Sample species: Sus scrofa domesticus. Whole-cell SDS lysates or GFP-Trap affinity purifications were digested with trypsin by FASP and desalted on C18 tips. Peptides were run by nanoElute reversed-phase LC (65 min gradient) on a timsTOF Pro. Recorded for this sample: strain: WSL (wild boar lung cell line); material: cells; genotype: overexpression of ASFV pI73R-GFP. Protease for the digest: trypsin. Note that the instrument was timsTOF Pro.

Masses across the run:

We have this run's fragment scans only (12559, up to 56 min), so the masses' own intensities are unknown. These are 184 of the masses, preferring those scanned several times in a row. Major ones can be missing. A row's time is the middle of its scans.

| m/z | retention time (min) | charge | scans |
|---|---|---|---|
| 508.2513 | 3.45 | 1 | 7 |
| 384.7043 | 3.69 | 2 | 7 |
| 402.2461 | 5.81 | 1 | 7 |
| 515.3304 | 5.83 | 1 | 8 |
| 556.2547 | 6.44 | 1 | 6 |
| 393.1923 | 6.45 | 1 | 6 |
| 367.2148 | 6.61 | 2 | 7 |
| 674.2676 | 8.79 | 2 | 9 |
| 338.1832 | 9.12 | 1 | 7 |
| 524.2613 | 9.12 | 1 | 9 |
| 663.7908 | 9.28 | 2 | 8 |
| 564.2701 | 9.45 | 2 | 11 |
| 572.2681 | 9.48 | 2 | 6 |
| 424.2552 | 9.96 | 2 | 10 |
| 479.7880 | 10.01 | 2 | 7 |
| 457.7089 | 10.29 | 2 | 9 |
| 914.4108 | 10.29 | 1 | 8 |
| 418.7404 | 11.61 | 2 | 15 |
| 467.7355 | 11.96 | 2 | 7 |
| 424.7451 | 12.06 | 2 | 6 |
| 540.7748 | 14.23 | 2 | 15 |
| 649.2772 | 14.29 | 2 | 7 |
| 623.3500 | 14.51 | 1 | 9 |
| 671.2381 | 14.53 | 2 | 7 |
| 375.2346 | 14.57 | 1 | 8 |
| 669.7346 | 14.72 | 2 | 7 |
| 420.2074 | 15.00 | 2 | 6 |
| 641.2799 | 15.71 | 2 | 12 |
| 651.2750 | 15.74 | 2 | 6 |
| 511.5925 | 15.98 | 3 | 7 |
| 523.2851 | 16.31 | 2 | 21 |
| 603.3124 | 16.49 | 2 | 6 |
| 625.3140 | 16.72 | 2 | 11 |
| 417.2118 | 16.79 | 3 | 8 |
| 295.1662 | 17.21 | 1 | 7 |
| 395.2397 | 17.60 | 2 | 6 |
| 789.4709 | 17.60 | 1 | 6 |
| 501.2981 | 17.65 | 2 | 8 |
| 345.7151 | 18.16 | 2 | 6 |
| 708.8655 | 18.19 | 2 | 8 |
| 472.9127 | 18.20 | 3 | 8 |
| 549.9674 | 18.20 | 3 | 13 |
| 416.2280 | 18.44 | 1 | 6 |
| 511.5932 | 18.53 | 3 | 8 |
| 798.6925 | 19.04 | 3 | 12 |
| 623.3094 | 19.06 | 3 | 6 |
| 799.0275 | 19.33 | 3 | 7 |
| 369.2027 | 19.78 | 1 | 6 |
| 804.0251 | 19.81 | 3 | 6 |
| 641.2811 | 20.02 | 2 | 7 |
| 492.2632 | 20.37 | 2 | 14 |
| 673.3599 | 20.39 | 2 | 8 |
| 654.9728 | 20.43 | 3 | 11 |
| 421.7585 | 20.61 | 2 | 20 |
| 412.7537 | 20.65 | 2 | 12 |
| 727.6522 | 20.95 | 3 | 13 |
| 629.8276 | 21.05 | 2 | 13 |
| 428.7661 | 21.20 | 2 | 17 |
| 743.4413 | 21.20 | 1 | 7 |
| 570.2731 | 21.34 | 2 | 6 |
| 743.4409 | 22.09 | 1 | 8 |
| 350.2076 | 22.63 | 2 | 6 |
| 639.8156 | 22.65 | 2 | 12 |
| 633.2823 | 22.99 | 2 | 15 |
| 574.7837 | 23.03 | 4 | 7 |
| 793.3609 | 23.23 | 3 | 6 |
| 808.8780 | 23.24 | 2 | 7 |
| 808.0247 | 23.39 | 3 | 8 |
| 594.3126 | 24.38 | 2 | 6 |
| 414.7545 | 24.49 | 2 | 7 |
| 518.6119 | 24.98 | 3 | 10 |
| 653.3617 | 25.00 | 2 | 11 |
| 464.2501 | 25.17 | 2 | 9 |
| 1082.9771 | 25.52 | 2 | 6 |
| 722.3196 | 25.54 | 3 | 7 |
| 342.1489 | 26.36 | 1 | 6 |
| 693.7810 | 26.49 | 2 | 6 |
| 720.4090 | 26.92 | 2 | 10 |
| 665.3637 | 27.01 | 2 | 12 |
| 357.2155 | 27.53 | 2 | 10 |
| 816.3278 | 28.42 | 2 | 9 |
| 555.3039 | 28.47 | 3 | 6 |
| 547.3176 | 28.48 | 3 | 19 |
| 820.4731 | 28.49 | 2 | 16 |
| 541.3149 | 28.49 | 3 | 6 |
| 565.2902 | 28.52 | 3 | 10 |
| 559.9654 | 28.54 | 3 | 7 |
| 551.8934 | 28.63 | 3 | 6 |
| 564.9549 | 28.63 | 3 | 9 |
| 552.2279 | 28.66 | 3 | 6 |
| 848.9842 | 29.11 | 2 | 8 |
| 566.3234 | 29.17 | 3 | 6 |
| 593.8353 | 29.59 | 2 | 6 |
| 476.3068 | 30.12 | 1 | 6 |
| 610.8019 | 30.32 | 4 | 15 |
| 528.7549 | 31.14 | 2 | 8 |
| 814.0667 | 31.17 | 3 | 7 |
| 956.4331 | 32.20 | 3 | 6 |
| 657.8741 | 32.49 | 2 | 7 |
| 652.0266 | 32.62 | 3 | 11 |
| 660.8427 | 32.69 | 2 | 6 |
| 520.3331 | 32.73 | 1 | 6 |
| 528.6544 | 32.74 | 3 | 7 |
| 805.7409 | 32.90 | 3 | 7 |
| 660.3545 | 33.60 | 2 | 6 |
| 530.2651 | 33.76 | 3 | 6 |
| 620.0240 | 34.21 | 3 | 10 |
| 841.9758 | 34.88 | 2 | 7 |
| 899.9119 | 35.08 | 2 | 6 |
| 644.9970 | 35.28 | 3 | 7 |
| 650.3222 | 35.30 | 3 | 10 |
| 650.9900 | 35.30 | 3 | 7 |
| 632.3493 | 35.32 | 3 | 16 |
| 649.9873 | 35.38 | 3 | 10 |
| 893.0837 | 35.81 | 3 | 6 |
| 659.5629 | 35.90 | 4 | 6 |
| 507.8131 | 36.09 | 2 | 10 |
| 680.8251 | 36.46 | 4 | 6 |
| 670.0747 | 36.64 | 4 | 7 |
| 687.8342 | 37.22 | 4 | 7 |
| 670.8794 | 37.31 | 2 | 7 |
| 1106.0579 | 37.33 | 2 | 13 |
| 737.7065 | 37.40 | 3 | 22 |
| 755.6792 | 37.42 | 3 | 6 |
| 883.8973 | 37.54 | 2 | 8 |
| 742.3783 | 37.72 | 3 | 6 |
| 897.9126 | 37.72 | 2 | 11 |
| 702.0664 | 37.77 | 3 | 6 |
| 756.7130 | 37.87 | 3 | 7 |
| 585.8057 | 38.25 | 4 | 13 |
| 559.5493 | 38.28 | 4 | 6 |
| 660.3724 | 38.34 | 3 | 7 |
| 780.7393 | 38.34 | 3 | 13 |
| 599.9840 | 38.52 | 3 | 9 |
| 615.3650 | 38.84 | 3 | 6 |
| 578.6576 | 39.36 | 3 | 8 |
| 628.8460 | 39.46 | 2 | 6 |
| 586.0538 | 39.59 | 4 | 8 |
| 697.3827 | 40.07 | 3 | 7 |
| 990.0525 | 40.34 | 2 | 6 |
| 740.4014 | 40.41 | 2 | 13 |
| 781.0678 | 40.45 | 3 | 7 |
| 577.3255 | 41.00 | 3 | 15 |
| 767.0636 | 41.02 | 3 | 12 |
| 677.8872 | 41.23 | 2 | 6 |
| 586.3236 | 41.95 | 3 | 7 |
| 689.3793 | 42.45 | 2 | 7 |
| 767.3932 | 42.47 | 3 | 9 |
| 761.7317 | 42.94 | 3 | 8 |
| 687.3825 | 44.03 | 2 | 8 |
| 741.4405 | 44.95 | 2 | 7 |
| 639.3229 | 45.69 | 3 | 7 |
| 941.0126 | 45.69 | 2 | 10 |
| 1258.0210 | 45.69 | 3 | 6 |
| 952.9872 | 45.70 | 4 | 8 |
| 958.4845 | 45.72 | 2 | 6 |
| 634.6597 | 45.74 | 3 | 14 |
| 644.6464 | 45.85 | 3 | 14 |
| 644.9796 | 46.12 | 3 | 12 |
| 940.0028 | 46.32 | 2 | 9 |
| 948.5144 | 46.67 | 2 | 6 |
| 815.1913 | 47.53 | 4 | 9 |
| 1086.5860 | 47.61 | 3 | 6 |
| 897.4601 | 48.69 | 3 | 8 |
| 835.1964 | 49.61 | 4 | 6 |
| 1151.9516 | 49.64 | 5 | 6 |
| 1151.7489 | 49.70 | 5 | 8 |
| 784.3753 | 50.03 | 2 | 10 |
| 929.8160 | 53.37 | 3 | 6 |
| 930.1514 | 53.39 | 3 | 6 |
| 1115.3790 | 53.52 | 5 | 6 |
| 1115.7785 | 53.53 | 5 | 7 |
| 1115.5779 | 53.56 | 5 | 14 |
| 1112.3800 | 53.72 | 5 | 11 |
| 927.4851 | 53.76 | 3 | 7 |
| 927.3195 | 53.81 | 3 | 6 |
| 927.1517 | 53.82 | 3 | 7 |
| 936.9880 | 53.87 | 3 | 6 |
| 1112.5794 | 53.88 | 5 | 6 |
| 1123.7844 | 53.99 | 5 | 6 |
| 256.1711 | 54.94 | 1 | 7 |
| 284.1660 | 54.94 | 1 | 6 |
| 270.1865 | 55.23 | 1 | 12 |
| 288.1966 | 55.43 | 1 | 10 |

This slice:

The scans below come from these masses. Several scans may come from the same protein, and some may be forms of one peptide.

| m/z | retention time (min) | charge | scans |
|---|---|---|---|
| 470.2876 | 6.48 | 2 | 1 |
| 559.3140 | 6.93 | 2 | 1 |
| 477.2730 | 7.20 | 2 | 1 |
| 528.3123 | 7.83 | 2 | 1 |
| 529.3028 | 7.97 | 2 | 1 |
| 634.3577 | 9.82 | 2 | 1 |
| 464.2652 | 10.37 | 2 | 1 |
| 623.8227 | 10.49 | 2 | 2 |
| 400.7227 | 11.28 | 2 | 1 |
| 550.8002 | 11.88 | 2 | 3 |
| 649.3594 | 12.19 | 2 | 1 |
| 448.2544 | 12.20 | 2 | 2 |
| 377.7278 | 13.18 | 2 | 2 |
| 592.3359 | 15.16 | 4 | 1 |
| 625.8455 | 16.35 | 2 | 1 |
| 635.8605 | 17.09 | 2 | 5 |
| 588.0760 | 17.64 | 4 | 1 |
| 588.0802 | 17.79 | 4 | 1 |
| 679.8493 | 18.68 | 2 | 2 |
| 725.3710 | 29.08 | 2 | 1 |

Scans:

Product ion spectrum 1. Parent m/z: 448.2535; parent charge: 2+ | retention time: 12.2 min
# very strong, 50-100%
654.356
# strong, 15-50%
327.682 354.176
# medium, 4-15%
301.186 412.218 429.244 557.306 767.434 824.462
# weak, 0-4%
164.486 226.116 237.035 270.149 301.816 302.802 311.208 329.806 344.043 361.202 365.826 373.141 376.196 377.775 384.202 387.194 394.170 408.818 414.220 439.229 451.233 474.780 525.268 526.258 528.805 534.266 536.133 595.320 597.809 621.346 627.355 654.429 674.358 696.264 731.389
Best candidate: AGLPQQPGK 99%
From: Nucleolar and coiled-body phosphoprotein 1 isoform 3 (A0A480HP04)
Assigned peaks: y6 (654.356), y6^2 (327.682), PQQ internal (354.176), y5 (557.306), y4-NH3 (412.218), y8 (824.462), y4 (429.244), y7 (767.434), y3 (301.186), PQQP internal (451.233), b7-H2O (674.358), b8-H2O (731.389), b6 (595.320)

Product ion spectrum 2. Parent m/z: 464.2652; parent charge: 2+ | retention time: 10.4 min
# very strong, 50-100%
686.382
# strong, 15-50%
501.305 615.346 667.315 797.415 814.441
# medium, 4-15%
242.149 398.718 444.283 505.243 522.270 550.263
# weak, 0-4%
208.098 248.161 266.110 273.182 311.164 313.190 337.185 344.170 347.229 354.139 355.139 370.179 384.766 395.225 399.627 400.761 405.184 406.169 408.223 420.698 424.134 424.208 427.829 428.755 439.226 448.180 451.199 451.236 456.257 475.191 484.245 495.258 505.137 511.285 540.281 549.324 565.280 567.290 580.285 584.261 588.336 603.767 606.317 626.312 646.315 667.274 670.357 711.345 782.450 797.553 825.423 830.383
Best candidate: LQANGPVTK 99%
From: Nucleolar and coiled-body phosphoprotein 1 isoform 3 (A0A480HP04)
Assigned peaks: y7 (686.382), y8-NH3 (797.415), y8 (814.441), y6 (615.346), y5 (501.305), y8-H2O^2 (398.718), y4 (444.283), b2 (242.149), y3 (347.229), b3 (313.190), y2 (248.161), a5 (456.257), b5 (484.245)

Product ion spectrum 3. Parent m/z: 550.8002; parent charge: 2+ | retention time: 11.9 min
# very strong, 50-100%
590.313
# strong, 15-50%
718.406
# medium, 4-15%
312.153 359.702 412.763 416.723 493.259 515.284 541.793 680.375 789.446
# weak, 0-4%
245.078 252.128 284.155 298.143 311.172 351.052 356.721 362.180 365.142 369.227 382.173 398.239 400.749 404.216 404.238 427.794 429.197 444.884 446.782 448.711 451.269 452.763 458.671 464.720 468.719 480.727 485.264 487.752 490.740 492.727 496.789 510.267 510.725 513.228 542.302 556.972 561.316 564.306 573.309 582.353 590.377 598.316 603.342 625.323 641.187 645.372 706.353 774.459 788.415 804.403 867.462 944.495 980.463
Best candidate: (-17.03)-QSIAKPATSSK 99%
From: Nucleolar and coiled-body phosphoprotein 1 isoform 3 (A0A480HP04)
Assigned peaks: y6 (590.313), y7 (718.406), y8 (789.446), b3 (312.153), parent-H2O^2 (541.793), y5 (493.259), y7^2 (359.702), KPAT internal (398.239), y4-H2O (404.216), b9 (867.462)

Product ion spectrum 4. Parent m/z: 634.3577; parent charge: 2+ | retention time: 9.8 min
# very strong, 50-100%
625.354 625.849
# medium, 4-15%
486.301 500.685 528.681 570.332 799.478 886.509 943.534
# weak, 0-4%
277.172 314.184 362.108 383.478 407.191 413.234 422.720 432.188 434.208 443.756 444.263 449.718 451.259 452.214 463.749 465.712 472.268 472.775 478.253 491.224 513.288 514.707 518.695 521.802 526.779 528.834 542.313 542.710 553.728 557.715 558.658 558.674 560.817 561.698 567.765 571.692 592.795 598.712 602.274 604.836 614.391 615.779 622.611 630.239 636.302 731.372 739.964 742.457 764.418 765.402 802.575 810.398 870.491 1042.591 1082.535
Best candidate: QPVGSGQKPLTR 99%
From: Nucleolar and coiled-body phosphoprotein 1 isoform 3 (A0A480HP04)
Assigned peaks: parent-NH3^2 (625.849), parent-H2O^2 (625.354), y4 (486.301), y9 (943.534), y11^2 (570.332), y7 (799.478), y8 (886.509), y8^2 (443.756), y5 (614.391), y10^2 (521.802), b5-NH3 (452.214), b7-H2O (636.302), y10 (1042.591), y10-NH3^2 (513.288), b8-H2O (764.418), y9-NH3^2 (463.749), y6 (742.457), y9^2 (472.268), b8-NH3 (765.402), GQK internal (314.184)

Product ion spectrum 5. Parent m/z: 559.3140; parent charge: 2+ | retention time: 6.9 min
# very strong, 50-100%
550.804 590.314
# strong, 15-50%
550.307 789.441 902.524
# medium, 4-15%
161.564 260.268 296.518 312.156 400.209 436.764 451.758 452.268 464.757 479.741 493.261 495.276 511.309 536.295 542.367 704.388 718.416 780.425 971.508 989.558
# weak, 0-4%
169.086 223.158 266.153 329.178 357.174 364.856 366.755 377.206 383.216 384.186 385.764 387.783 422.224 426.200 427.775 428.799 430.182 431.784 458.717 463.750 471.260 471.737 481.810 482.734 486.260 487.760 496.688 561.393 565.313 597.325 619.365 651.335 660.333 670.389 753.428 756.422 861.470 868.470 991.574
Relative to scan 3, the neutral mass is about 17.03 Da heavier. Recurring here: that scan's y5, y6, y7 and y8. Shifted by that mass: scan 3's b3 to 329.178.
Best candidate: QSIAKPATSSK 99%
From: Nucleolar and coiled-body phosphoprotein 1 isoform 3 (A0A480HP04)
Assigned peaks: parent-NH3^2 (550.804), y6 (590.314), parent-H2O^2 (550.307), y8 (789.441), y9 (902.524), y7 (718.416), y10 (989.558), b3-NH3 (312.156), b10 (971.508), y5 (493.261), y10^2 (495.276), b8-NH3 (780.425), b3 (329.178), b10^2 (486.260), y4 (422.224), PATS internal (357.174)

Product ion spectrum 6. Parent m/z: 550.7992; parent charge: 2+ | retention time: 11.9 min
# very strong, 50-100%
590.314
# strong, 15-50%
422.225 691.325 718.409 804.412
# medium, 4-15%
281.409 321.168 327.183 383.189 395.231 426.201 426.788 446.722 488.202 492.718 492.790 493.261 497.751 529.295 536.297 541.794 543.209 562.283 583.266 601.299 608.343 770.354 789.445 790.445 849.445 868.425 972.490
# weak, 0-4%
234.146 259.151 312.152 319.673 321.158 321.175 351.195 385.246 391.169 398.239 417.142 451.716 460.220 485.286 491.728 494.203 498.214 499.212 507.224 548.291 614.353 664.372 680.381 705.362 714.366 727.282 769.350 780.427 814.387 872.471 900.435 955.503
Same precursor as scan 3 and at about the same time. Shared peaks include scan 3's b3, y5, y6, y7 and y8.
Best candidate: (-17.03)-QSIAKPATSSK 99%
From: Nucleolar and coiled-body phosphoprotein 1 isoform 3 (A0A480HP04)
Assigned peaks: y6 (590.314), y7 (718.409), y4 (422.225), b4 (383.189), y8 (789.445), y5 (493.261), parent-H2O^2 (541.794), b6 (608.343), y8^2 (395.231), b9-H2O (849.445), KPAT internal (398.239), y3 (321.175), b3 (312.152), b8 (780.427), y2 (234.146), y7-NH3^2 (351.195)

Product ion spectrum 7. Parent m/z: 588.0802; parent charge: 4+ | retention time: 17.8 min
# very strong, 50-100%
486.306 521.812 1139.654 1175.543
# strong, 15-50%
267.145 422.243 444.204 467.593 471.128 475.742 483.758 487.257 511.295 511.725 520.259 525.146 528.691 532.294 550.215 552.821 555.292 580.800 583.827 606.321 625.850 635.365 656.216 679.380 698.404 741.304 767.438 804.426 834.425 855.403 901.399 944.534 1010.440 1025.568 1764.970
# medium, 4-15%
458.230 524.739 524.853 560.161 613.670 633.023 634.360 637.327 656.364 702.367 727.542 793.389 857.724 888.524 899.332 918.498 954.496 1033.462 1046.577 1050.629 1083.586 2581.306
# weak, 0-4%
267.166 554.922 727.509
Best candidate: (-17.03)-QSIAKPATSSKQPVGSGQKPLTR 90%
From: Nucleolar and coiled-body phosphoprotein 1 isoform 3 (A0A480HP04)
Assigned peaks: y4 (486.306), y11 (1139.654), y10^2 (521.812), parent-NH3^4 (583.827), y13^2 (698.404), y10-NH3 (1025.568), b17^2 (804.426), b7 (679.380), y12-NH3^2 (625.850), b5 (511.295), y18^3 (613.670), y19^3 (656.364), b10 (954.496), y12^2 (634.360), y7^3 (267.166)

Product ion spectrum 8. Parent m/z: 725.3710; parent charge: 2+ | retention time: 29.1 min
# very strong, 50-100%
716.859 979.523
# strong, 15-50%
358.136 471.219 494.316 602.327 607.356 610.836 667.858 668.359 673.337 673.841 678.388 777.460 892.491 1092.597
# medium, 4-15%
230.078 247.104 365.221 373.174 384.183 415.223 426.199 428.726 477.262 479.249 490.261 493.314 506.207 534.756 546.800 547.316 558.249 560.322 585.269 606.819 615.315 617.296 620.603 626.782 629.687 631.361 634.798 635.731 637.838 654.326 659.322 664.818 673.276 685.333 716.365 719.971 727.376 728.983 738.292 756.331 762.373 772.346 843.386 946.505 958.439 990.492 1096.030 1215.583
Best candidate: DNQLSDVANKFAK 99%
From: Nucleolar and coiled-body phosphoprotein 1 isoform 3 (A0A480HP04)
Assigned peaks: y9 (979.523), parent-NH3^2 (716.859), y6 (678.388), b3 (358.136), b4 (471.219), y7 (777.460), y8 (892.491), y10 (1092.597), y5 (607.356), y11-NH3^2 (602.327), y12^2 M+1 (668.359), y12^2 (667.858), y11^2 (610.836), y4 (493.314), b2 (230.078), b6 (673.276), parent-H2O^2 (716.365), b5 (558.249), y9^2 (490.261), y3 (365.221), b7 (772.346), b10-NH3^2 (534.756), b11-NH3 (1215.583), y10^2 (546.800), b8 (843.386), SDVA internal (373.174)

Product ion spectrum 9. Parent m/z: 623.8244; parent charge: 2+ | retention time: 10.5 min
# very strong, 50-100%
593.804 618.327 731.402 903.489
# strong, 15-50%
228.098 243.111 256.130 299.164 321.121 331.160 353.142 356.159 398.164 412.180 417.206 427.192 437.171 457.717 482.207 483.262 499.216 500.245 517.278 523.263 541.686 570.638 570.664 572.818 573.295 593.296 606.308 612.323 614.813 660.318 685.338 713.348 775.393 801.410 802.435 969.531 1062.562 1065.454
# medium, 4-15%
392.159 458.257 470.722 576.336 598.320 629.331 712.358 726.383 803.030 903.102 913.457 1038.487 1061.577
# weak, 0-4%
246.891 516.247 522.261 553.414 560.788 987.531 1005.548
Best candidate: ANGTTALTAQNGK 99%
From: Nucleolar and coiled-body phosphoprotein 1 isoform 3 (A0A480HP04)
Assigned peaks: y6 (618.327), y7 (731.402), y9 (903.489), y5-NH3 (500.245), y8 (802.435), b5-H2O (427.192), b6-NH3 (499.216), parent-H2O^2 (614.813), b9 (801.410), b8-NH3 (713.348), b3 (243.111), y5 (517.278), y11 (1061.577), b8-H2O (712.358), b7 (629.331), b6 (516.247), y10-NH3 (987.531)

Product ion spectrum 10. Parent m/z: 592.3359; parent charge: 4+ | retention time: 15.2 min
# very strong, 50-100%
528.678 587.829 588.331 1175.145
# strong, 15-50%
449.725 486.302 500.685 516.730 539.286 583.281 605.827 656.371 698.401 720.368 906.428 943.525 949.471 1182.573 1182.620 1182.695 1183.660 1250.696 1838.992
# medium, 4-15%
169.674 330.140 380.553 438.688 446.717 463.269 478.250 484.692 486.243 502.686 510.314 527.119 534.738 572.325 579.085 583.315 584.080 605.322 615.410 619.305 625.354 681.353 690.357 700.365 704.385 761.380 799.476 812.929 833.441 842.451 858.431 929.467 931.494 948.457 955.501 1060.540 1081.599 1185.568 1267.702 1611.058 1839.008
Against scan 7, the neutral mass is about 17.02 Da heavier. Recurring here: that scan's y4, y13^2 and y19^3. Moved by the same mass, divided by the ion's charge: that scan's b17^2 to 812.929.
Best candidate: QSIAKPATSSKQPVGSGQKPLTR 90%
From: Nucleolar and coiled-body phosphoprotein 1 isoform 3 (A0A480HP04)
Assigned peaks: parent-H2O^4 (587.829), parent^2 (1183.660), y4 (486.302), b12-NH3^2 (605.827), y13^2 (698.401), y9 (943.525), y19^3 (656.371), y7 (799.476), b12-H2O^2 (605.322), b6 (625.354), GSGQ internal (330.140), y11^3 (380.553), b11-H2O (1081.599), y18 (1839.008), y12 (1267.702), b17^2 (812.929)

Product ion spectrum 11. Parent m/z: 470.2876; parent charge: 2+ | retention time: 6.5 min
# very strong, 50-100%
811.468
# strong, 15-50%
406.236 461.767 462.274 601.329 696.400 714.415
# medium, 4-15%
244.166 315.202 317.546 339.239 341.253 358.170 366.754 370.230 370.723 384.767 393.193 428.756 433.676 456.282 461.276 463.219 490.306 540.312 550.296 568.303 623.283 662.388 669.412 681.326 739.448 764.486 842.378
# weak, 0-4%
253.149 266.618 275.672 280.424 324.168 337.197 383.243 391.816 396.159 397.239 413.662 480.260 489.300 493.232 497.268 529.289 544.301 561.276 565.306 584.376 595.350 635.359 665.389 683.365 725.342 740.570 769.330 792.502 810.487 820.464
Best candidate: KPLGTQAPK 99%
From: Nucleolar and coiled-body phosphoprotein 1 isoform 3 (A0A480HP04)
Assigned peaks: y8 (811.468), y6 (601.329), b7 (696.400), y8^2 (406.236), parent-NH3^2 (461.767), y7 (714.415), y2 (244.166), GTQA internal (358.170), parent-H2O^2 (461.276), y3 (315.202), b3 (339.239), PLGTQ internal (497.268)

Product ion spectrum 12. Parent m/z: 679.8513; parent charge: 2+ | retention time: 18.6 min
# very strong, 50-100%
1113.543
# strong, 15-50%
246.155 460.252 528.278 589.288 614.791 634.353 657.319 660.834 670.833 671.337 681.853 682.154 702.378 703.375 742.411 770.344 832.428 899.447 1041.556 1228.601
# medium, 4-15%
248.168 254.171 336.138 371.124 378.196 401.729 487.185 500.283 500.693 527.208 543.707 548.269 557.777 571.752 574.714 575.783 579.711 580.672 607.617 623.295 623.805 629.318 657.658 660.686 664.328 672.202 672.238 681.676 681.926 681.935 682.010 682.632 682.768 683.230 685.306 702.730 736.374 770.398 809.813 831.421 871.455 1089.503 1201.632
Best candidate: IREEEIEVDAR 99%
From: Nucleolar and coiled-body phosphoprotein 1 isoform 3 (A0A480HP04)
Assigned peaks: b9 (1113.543), y2 (246.155), b5 (657.319), y5 (589.288), parent-NH3^2 (671.337), y4 (460.252), b7 (899.447), b4 (528.278), y10-NH3^2 (614.791), y6 (702.378), a6 (742.411), b6 (770.398), a7 (871.455), y9 (1089.503), y7 (831.421), a4 (500.283), b9-H2O^2 (548.269)

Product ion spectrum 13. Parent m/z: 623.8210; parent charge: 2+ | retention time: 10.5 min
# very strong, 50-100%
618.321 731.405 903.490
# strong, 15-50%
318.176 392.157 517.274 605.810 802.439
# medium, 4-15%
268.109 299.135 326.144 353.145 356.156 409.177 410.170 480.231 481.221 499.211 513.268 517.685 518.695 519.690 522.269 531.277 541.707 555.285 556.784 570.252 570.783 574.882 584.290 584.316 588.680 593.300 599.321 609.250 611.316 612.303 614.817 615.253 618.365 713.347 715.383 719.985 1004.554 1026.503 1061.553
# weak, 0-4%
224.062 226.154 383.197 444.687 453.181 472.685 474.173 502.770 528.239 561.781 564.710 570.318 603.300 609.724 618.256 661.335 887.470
Same precursor as scan 9 and at about the same time. Shared peaks include scan 9's y5, y6, y7, y8, y9 and y11.
Best candidate: ANGTTALTAQNGK 99%
From: Nucleolar and coiled-body phosphoprotein 1 isoform 3 (A0A480HP04)
Assigned peaks: y6 (618.321), y7 (731.405), y9 (903.490), y8 (802.439), y5 (517.274), y3 (318.176), parent-H2O^2 (614.817), b6-NH3 (499.211), b4-H2O (326.144), b7-NH3 (612.303), y11 (1061.553), y10 (1004.554), b7-H2O (611.316), y11^2 (531.277), y11-H2O^2 (522.269), b11-NH3 (1026.503), b8-NH3 (713.347), y10^2 (502.770)

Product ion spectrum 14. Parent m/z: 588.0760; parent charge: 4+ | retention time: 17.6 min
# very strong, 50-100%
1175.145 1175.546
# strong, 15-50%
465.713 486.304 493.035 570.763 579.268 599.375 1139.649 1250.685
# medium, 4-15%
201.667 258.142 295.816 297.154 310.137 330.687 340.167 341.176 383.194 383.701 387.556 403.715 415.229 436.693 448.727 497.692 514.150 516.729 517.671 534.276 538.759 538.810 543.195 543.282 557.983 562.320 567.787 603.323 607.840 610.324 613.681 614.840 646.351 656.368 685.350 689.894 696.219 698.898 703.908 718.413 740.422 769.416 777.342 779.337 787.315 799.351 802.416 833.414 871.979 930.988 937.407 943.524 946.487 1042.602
Same precursor as scan 7 and at about the same time. Recurring here: scan 7's y4, y11, y18^3 and y19^3.
Best candidate: (-17.03)-QSIAKPATSSKQPVGSGQKPLTR 90%
From: Nucleolar and coiled-body phosphoprotein 1 isoform 3 (A0A480HP04)
Assigned peaks: parent^2 (1175.145), y11 (1139.649), y4 (486.304), y12-NH3 (1250.685), y10 (1042.602), y18^3 (613.681), y9 (943.524), y13-NH3^2 (689.894), b4 (383.194), y19^3 (656.368)

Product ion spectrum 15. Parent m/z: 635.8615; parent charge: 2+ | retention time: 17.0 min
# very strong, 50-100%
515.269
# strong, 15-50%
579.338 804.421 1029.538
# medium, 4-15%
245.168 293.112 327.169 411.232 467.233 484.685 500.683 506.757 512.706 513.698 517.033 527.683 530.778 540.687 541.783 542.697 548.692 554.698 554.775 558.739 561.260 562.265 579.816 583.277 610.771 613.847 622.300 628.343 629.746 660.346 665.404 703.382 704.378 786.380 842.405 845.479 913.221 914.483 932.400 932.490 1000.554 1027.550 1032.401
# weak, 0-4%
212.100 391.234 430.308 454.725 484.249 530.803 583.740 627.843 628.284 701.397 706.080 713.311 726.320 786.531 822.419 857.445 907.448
Best candidate: IKPQTPNTFPK 99%
From: Nucleolar and coiled-body phosphoprotein 1 isoform 3 (A0A480HP04)
Assigned peaks: y9^2 (515.269), y9 (1029.538), y7 (804.421), y8-H2O (914.483), y6 (703.382), y9-NH3^2 (506.757), b6 (665.404), y8 (932.490), b9 (1027.550), PQT internal (327.169), y3 (391.234)

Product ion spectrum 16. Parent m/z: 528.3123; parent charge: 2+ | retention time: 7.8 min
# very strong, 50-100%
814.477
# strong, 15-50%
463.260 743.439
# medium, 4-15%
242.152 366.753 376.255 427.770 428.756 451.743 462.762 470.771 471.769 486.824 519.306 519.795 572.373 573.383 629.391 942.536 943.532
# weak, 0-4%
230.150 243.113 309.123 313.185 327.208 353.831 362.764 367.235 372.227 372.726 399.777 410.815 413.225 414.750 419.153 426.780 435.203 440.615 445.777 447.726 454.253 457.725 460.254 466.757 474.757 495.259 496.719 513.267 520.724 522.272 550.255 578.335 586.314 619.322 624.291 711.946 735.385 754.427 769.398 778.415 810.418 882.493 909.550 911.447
Against scan 2, the neutral mass is about 128.09 Da heavier. Shared peaks include that scan's b2 and b3. Shifted by that mass: scan 2's y2 to 376.255 (y3 here), y4 to 572.373 (y5 here), y5 to 629.391 (y6 here), y6 to 743.439 (y7 here), y7 to 814.477 (y8 here).
Best candidate: LQANGPVTKK 99%
From: Nucleolar and coiled-body phosphoprotein 1 isoform 3 (A0A480HP04)
Assigned peaks: y8 (814.477), y9-NH3^2 (463.260), y7 (743.439), y9^2 (471.769), y9-H2O^2 (462.762), b2 (242.152), parent-NH3^2 (519.795), y6 (629.391), y3 (376.255), y5 (572.373), parent-H2O^2 (519.306), y9 (942.536), TK internal (230.150), b3 (313.185), y7^2 (372.227)

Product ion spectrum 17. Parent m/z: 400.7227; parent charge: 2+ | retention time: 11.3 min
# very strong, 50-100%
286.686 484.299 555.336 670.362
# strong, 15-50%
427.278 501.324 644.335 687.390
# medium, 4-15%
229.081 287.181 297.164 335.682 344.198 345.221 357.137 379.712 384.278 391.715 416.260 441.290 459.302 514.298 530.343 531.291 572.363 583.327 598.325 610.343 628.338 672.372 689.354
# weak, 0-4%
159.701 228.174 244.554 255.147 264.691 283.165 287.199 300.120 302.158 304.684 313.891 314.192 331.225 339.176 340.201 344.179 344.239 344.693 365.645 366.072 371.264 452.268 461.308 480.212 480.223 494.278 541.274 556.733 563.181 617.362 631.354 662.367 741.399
Best candidate: (+42.01)-ADAGLRR 99%
From: Nucleolar and coiled-body phosphoprotein 1 isoform 3 (A0A480HP04)
Assigned peaks: y4-NH3 (484.299), y6-NH3 (670.362), y5-NH3 (555.336), y5^2 (286.686), y6 (687.390), y4 (501.324), y3-NH3 (427.278), y5 (572.363), b4 (357.137), y6^2 (344.198), parent-H2O^2 (391.715), y6-NH3^2 (335.682), b2 (229.081), y2-NH3 (314.192), b3 (300.120), y2 (331.225)

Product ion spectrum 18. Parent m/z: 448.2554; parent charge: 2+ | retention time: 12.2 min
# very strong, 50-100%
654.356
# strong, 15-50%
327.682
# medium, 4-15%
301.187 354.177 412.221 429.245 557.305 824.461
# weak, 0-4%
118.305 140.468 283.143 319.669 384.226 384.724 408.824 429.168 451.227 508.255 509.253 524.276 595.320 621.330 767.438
Same precursor as scan 1 and at about the same time. Recurring here: scan 1's b6, y3, y4, y5, y6, y6^2, y7 and y8.
Best candidate: AGLPQQPGK 99%
From: Nucleolar and coiled-body phosphoprotein 1 isoform 3 (A0A480HP04)
Assigned peaks: y6 (654.356), y6^2 (327.682), PQQ internal (354.177), y3 (301.187), y4-NH3 (412.221), y4 (429.245), y5 (557.305), y8 (824.461), y7^2 (384.226), b6 (595.320), PQQPG internal (508.255), y7 (767.438), PQQP internal (451.227)

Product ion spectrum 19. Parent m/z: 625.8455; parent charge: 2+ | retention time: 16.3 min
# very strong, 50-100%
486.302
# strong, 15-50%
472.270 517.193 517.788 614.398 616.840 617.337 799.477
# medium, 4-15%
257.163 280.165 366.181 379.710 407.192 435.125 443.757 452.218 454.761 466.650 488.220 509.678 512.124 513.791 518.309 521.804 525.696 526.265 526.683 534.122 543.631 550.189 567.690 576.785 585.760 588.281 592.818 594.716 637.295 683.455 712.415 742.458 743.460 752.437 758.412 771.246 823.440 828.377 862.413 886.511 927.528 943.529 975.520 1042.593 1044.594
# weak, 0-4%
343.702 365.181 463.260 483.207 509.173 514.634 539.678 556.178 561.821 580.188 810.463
Compared with scan 4, this peptide measures about 17.02 Da lighter. Shared peaks include that scan's y6, y7, y8, y8^2, y9, y9^2, y10 and y10^2.
Best candidate: (-17.03)-QPVGSGQKPLTR 99%
From: Nucleolar and coiled-body phosphoprotein 1 isoform 3 (A0A480HP04)
Assigned peaks: y4 (486.302), parent-NH3^2 (617.337), y7 (799.477), y5 (614.398), y9^2 (472.270), parent-H2O^2 (616.840), y9 (943.529), y8 (886.511), b5 (452.218), b7 (637.295), y10^2 (521.804), PVGSGQ internal (526.265), a3 (280.165), y6 (742.458), y10 (1042.593), y8^2 (443.757), b10 (975.520), b4 (365.181), y9-H2O^2 (463.260), y11-NH3^2 (561.821)

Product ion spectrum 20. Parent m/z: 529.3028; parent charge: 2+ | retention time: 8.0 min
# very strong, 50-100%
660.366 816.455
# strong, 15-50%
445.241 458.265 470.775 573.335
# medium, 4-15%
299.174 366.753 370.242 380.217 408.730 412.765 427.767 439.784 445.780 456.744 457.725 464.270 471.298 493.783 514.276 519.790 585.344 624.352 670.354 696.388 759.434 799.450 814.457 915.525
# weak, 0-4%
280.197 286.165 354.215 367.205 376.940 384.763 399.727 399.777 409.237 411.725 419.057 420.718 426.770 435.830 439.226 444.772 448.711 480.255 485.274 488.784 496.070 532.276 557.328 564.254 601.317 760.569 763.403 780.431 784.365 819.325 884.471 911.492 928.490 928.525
Best candidate: AAVGVSKPGSGK 99%
From: Nucleolar and coiled-body phosphoprotein 1 isoform 3 (A0A480HP04)
Assigned peaks: y9 (816.455), y7 (660.366), y5 (445.241), y10^2 (458.265), y6 (573.335), y10 (915.525), b4 (299.174), y9^2 (408.730), y8^2 (380.217), y8 (759.434), y11^2 (493.783), b11 (911.492), y9-H2O^2 (399.727), b6 (485.274)

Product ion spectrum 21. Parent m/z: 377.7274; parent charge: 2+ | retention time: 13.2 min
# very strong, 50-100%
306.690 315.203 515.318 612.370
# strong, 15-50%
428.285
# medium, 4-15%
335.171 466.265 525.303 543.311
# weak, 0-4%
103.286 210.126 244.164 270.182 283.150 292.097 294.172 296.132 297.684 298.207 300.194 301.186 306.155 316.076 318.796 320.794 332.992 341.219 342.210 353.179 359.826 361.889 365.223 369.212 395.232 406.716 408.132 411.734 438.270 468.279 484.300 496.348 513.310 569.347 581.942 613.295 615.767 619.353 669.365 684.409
Best candidate: AAPSLPAK 99%
From: Nucleolar and coiled-body phosphoprotein 1 isoform 3 (A0A480HP04)
Assigned peaks: y6 (612.370), y5 (515.318), y3 (315.203), y6^2 (306.690), y4 (428.285), PSLPA internal (466.265), y7^2 (342.210), y6-H2O^2 (297.684), parent-NH3^2 (369.212)

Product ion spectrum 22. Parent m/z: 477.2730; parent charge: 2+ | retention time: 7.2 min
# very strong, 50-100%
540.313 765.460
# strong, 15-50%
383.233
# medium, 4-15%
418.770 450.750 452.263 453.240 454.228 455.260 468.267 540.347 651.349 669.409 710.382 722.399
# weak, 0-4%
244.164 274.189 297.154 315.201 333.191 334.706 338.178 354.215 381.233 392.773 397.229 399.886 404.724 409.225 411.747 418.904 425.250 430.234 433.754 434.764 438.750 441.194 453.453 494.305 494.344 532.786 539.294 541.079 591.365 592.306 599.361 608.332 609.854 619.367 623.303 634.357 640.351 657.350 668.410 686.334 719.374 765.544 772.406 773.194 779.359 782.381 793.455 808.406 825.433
Best candidate: STPKPQAPK 99%
From: Nucleolar and coiled-body phosphoprotein 1 isoform 3 (A0A480HP04)
Assigned peaks: y5 (540.313), y7 (765.460), y7^2 (383.233), parent-H2O^2 (468.267), b7 (710.382), y3 (315.201), y8^2 (433.754), y8-NH3^2 (425.250), y6 (668.410), y6^2 (334.706), y2 (244.164), KPQ internal (354.215), PQA internal (297.154)

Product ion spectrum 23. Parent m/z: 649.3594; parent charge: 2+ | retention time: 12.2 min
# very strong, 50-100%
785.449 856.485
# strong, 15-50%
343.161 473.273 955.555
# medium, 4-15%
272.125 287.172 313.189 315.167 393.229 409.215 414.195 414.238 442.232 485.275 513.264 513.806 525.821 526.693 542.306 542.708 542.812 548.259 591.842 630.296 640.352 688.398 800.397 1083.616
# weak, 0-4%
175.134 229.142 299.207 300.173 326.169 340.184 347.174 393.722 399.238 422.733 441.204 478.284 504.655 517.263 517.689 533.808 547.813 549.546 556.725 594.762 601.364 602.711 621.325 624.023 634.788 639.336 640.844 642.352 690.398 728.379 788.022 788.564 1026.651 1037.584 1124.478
Best candidate: DVGAVAPSKPASAK 99%
From: Nucleolar and coiled-body phosphoprotein 1 isoform 3 (A0A480HP04)
Assigned peaks: y8 (785.449), y9 (856.485), y5 (473.273), b4 (343.161), y10 (955.555), b6 (513.264), b5 (442.232), b3 (272.125), y12^2 M+1 (542.812), y8^2 (393.229), y12^2 (542.306), y7 (688.398), y12 (1083.616), a4 (315.167), y13^2 (591.842), a6 (485.275), y11^2 (513.806), parent-H2O^2 (640.352), PSK internal (313.189), a5 (414.238), y3-H2O (287.172), y6 (601.364), y10^2 (478.284), y12-NH3^2 (533.808), parent-NH3^2 (640.844)

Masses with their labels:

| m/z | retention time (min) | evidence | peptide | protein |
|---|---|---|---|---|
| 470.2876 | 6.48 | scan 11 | KPLGTQAPK | Nucleolar and coiled-body phosphoprotein 1 isoform 3 (A0A480HP04) |
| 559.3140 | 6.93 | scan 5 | QSIAKPATSSK | Nucleolar and coiled-body phosphoprotein 1 isoform 3 (A0A480HP04) |
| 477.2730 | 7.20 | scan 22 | STPKPQAPK | Nucleolar and coiled-body phosphoprotein 1 isoform 3 (A0A480HP04) |
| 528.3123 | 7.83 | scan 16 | LQANGPVTKK | Nucleolar and coiled-body phosphoprotein 1 isoform 3 (A0A480HP04) |
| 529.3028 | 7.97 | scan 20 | AAVGVSKPGSGK | Nucleolar and coiled-body phosphoprotein 1 isoform 3 (A0A480HP04) |
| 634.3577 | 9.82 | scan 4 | QPVGSGQKPLTR | Nucleolar and coiled-body phosphoprotein 1 isoform 3 (A0A480HP04) |
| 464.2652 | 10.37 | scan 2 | LQANGPVTK | Nucleolar and coiled-body phosphoprotein 1 isoform 3 (A0A480HP04) |
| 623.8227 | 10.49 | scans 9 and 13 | ANGTTALTAQNGK | Nucleolar and coiled-body phosphoprotein 1 isoform 3 (A0A480HP04) |
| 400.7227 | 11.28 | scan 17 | (+42.01)-ADAGLRR | Nucleolar and coiled-body phosphoprotein 1 isoform 3 (A0A480HP04) |
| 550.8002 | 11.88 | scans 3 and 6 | (-17.03)-QSIAKPATSSK | Nucleolar and coiled-body phosphoprotein 1 isoform 3 (A0A480HP04) |
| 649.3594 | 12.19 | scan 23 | DVGAVAPSKPASAK | Nucleolar and coiled-body phosphoprotein 1 isoform 3 (A0A480HP04) |
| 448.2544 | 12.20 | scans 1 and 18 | AGLPQQPGK | Nucleolar and coiled-body phosphoprotein 1 isoform 3 (A0A480HP04) |
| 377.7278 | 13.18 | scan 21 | AAPSLPAK | Nucleolar and coiled-body phosphoprotein 1 isoform 3 (A0A480HP04) |
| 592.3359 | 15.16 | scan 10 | QSIAKPATSSKQPVGSGQKPLTR | Nucleolar and coiled-body phosphoprotein 1 isoform 3 (A0A480HP04) |
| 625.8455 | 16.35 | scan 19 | (-17.03)-QPVGSGQKPLTR | Nucleolar and coiled-body phosphoprotein 1 isoform 3 (A0A480HP04) |
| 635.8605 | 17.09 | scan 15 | IKPQTPNTFPK | Nucleolar and coiled-body phosphoprotein 1 isoform 3 (A0A480HP04) |
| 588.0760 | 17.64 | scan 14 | (-17.03)-QSIAKPATSSKQPVGSGQKPLTR | Nucleolar and coiled-body phosphoprotein 1 isoform 3 (A0A480HP04) |
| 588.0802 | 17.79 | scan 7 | (-17.03)-QSIAKPATSSKQPVGSGQKPLTR | Nucleolar and coiled-body phosphoprotein 1 isoform 3 (A0A480HP04) |
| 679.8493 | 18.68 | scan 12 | IREEEIEVDAR | Nucleolar and coiled-body phosphoprotein 1 isoform 3 (A0A480HP04) |
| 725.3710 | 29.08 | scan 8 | DNQLSDVANKFAK | Nucleolar and coiled-body phosphoprotein 1 isoform 3 (A0A480HP04) |

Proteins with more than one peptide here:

- Scans 1, 2, 3, 4, 5, 6, 7, 8, 9, 10, 11, 12, 13, 14, 15, 16, 17, 18, 19, 20, 21, 22 and 23: 16 peptides of Nucleolar and coiled-body phosphoprotein 1 isoform 3 (A0A480HP04). These scans cover residues 2-8, 24-36, 69-78, 113-121, 310-318, 403-425, 459-466, 504-517, 545-566, 581-592, 611-621 and 636-646 of its 707 residues.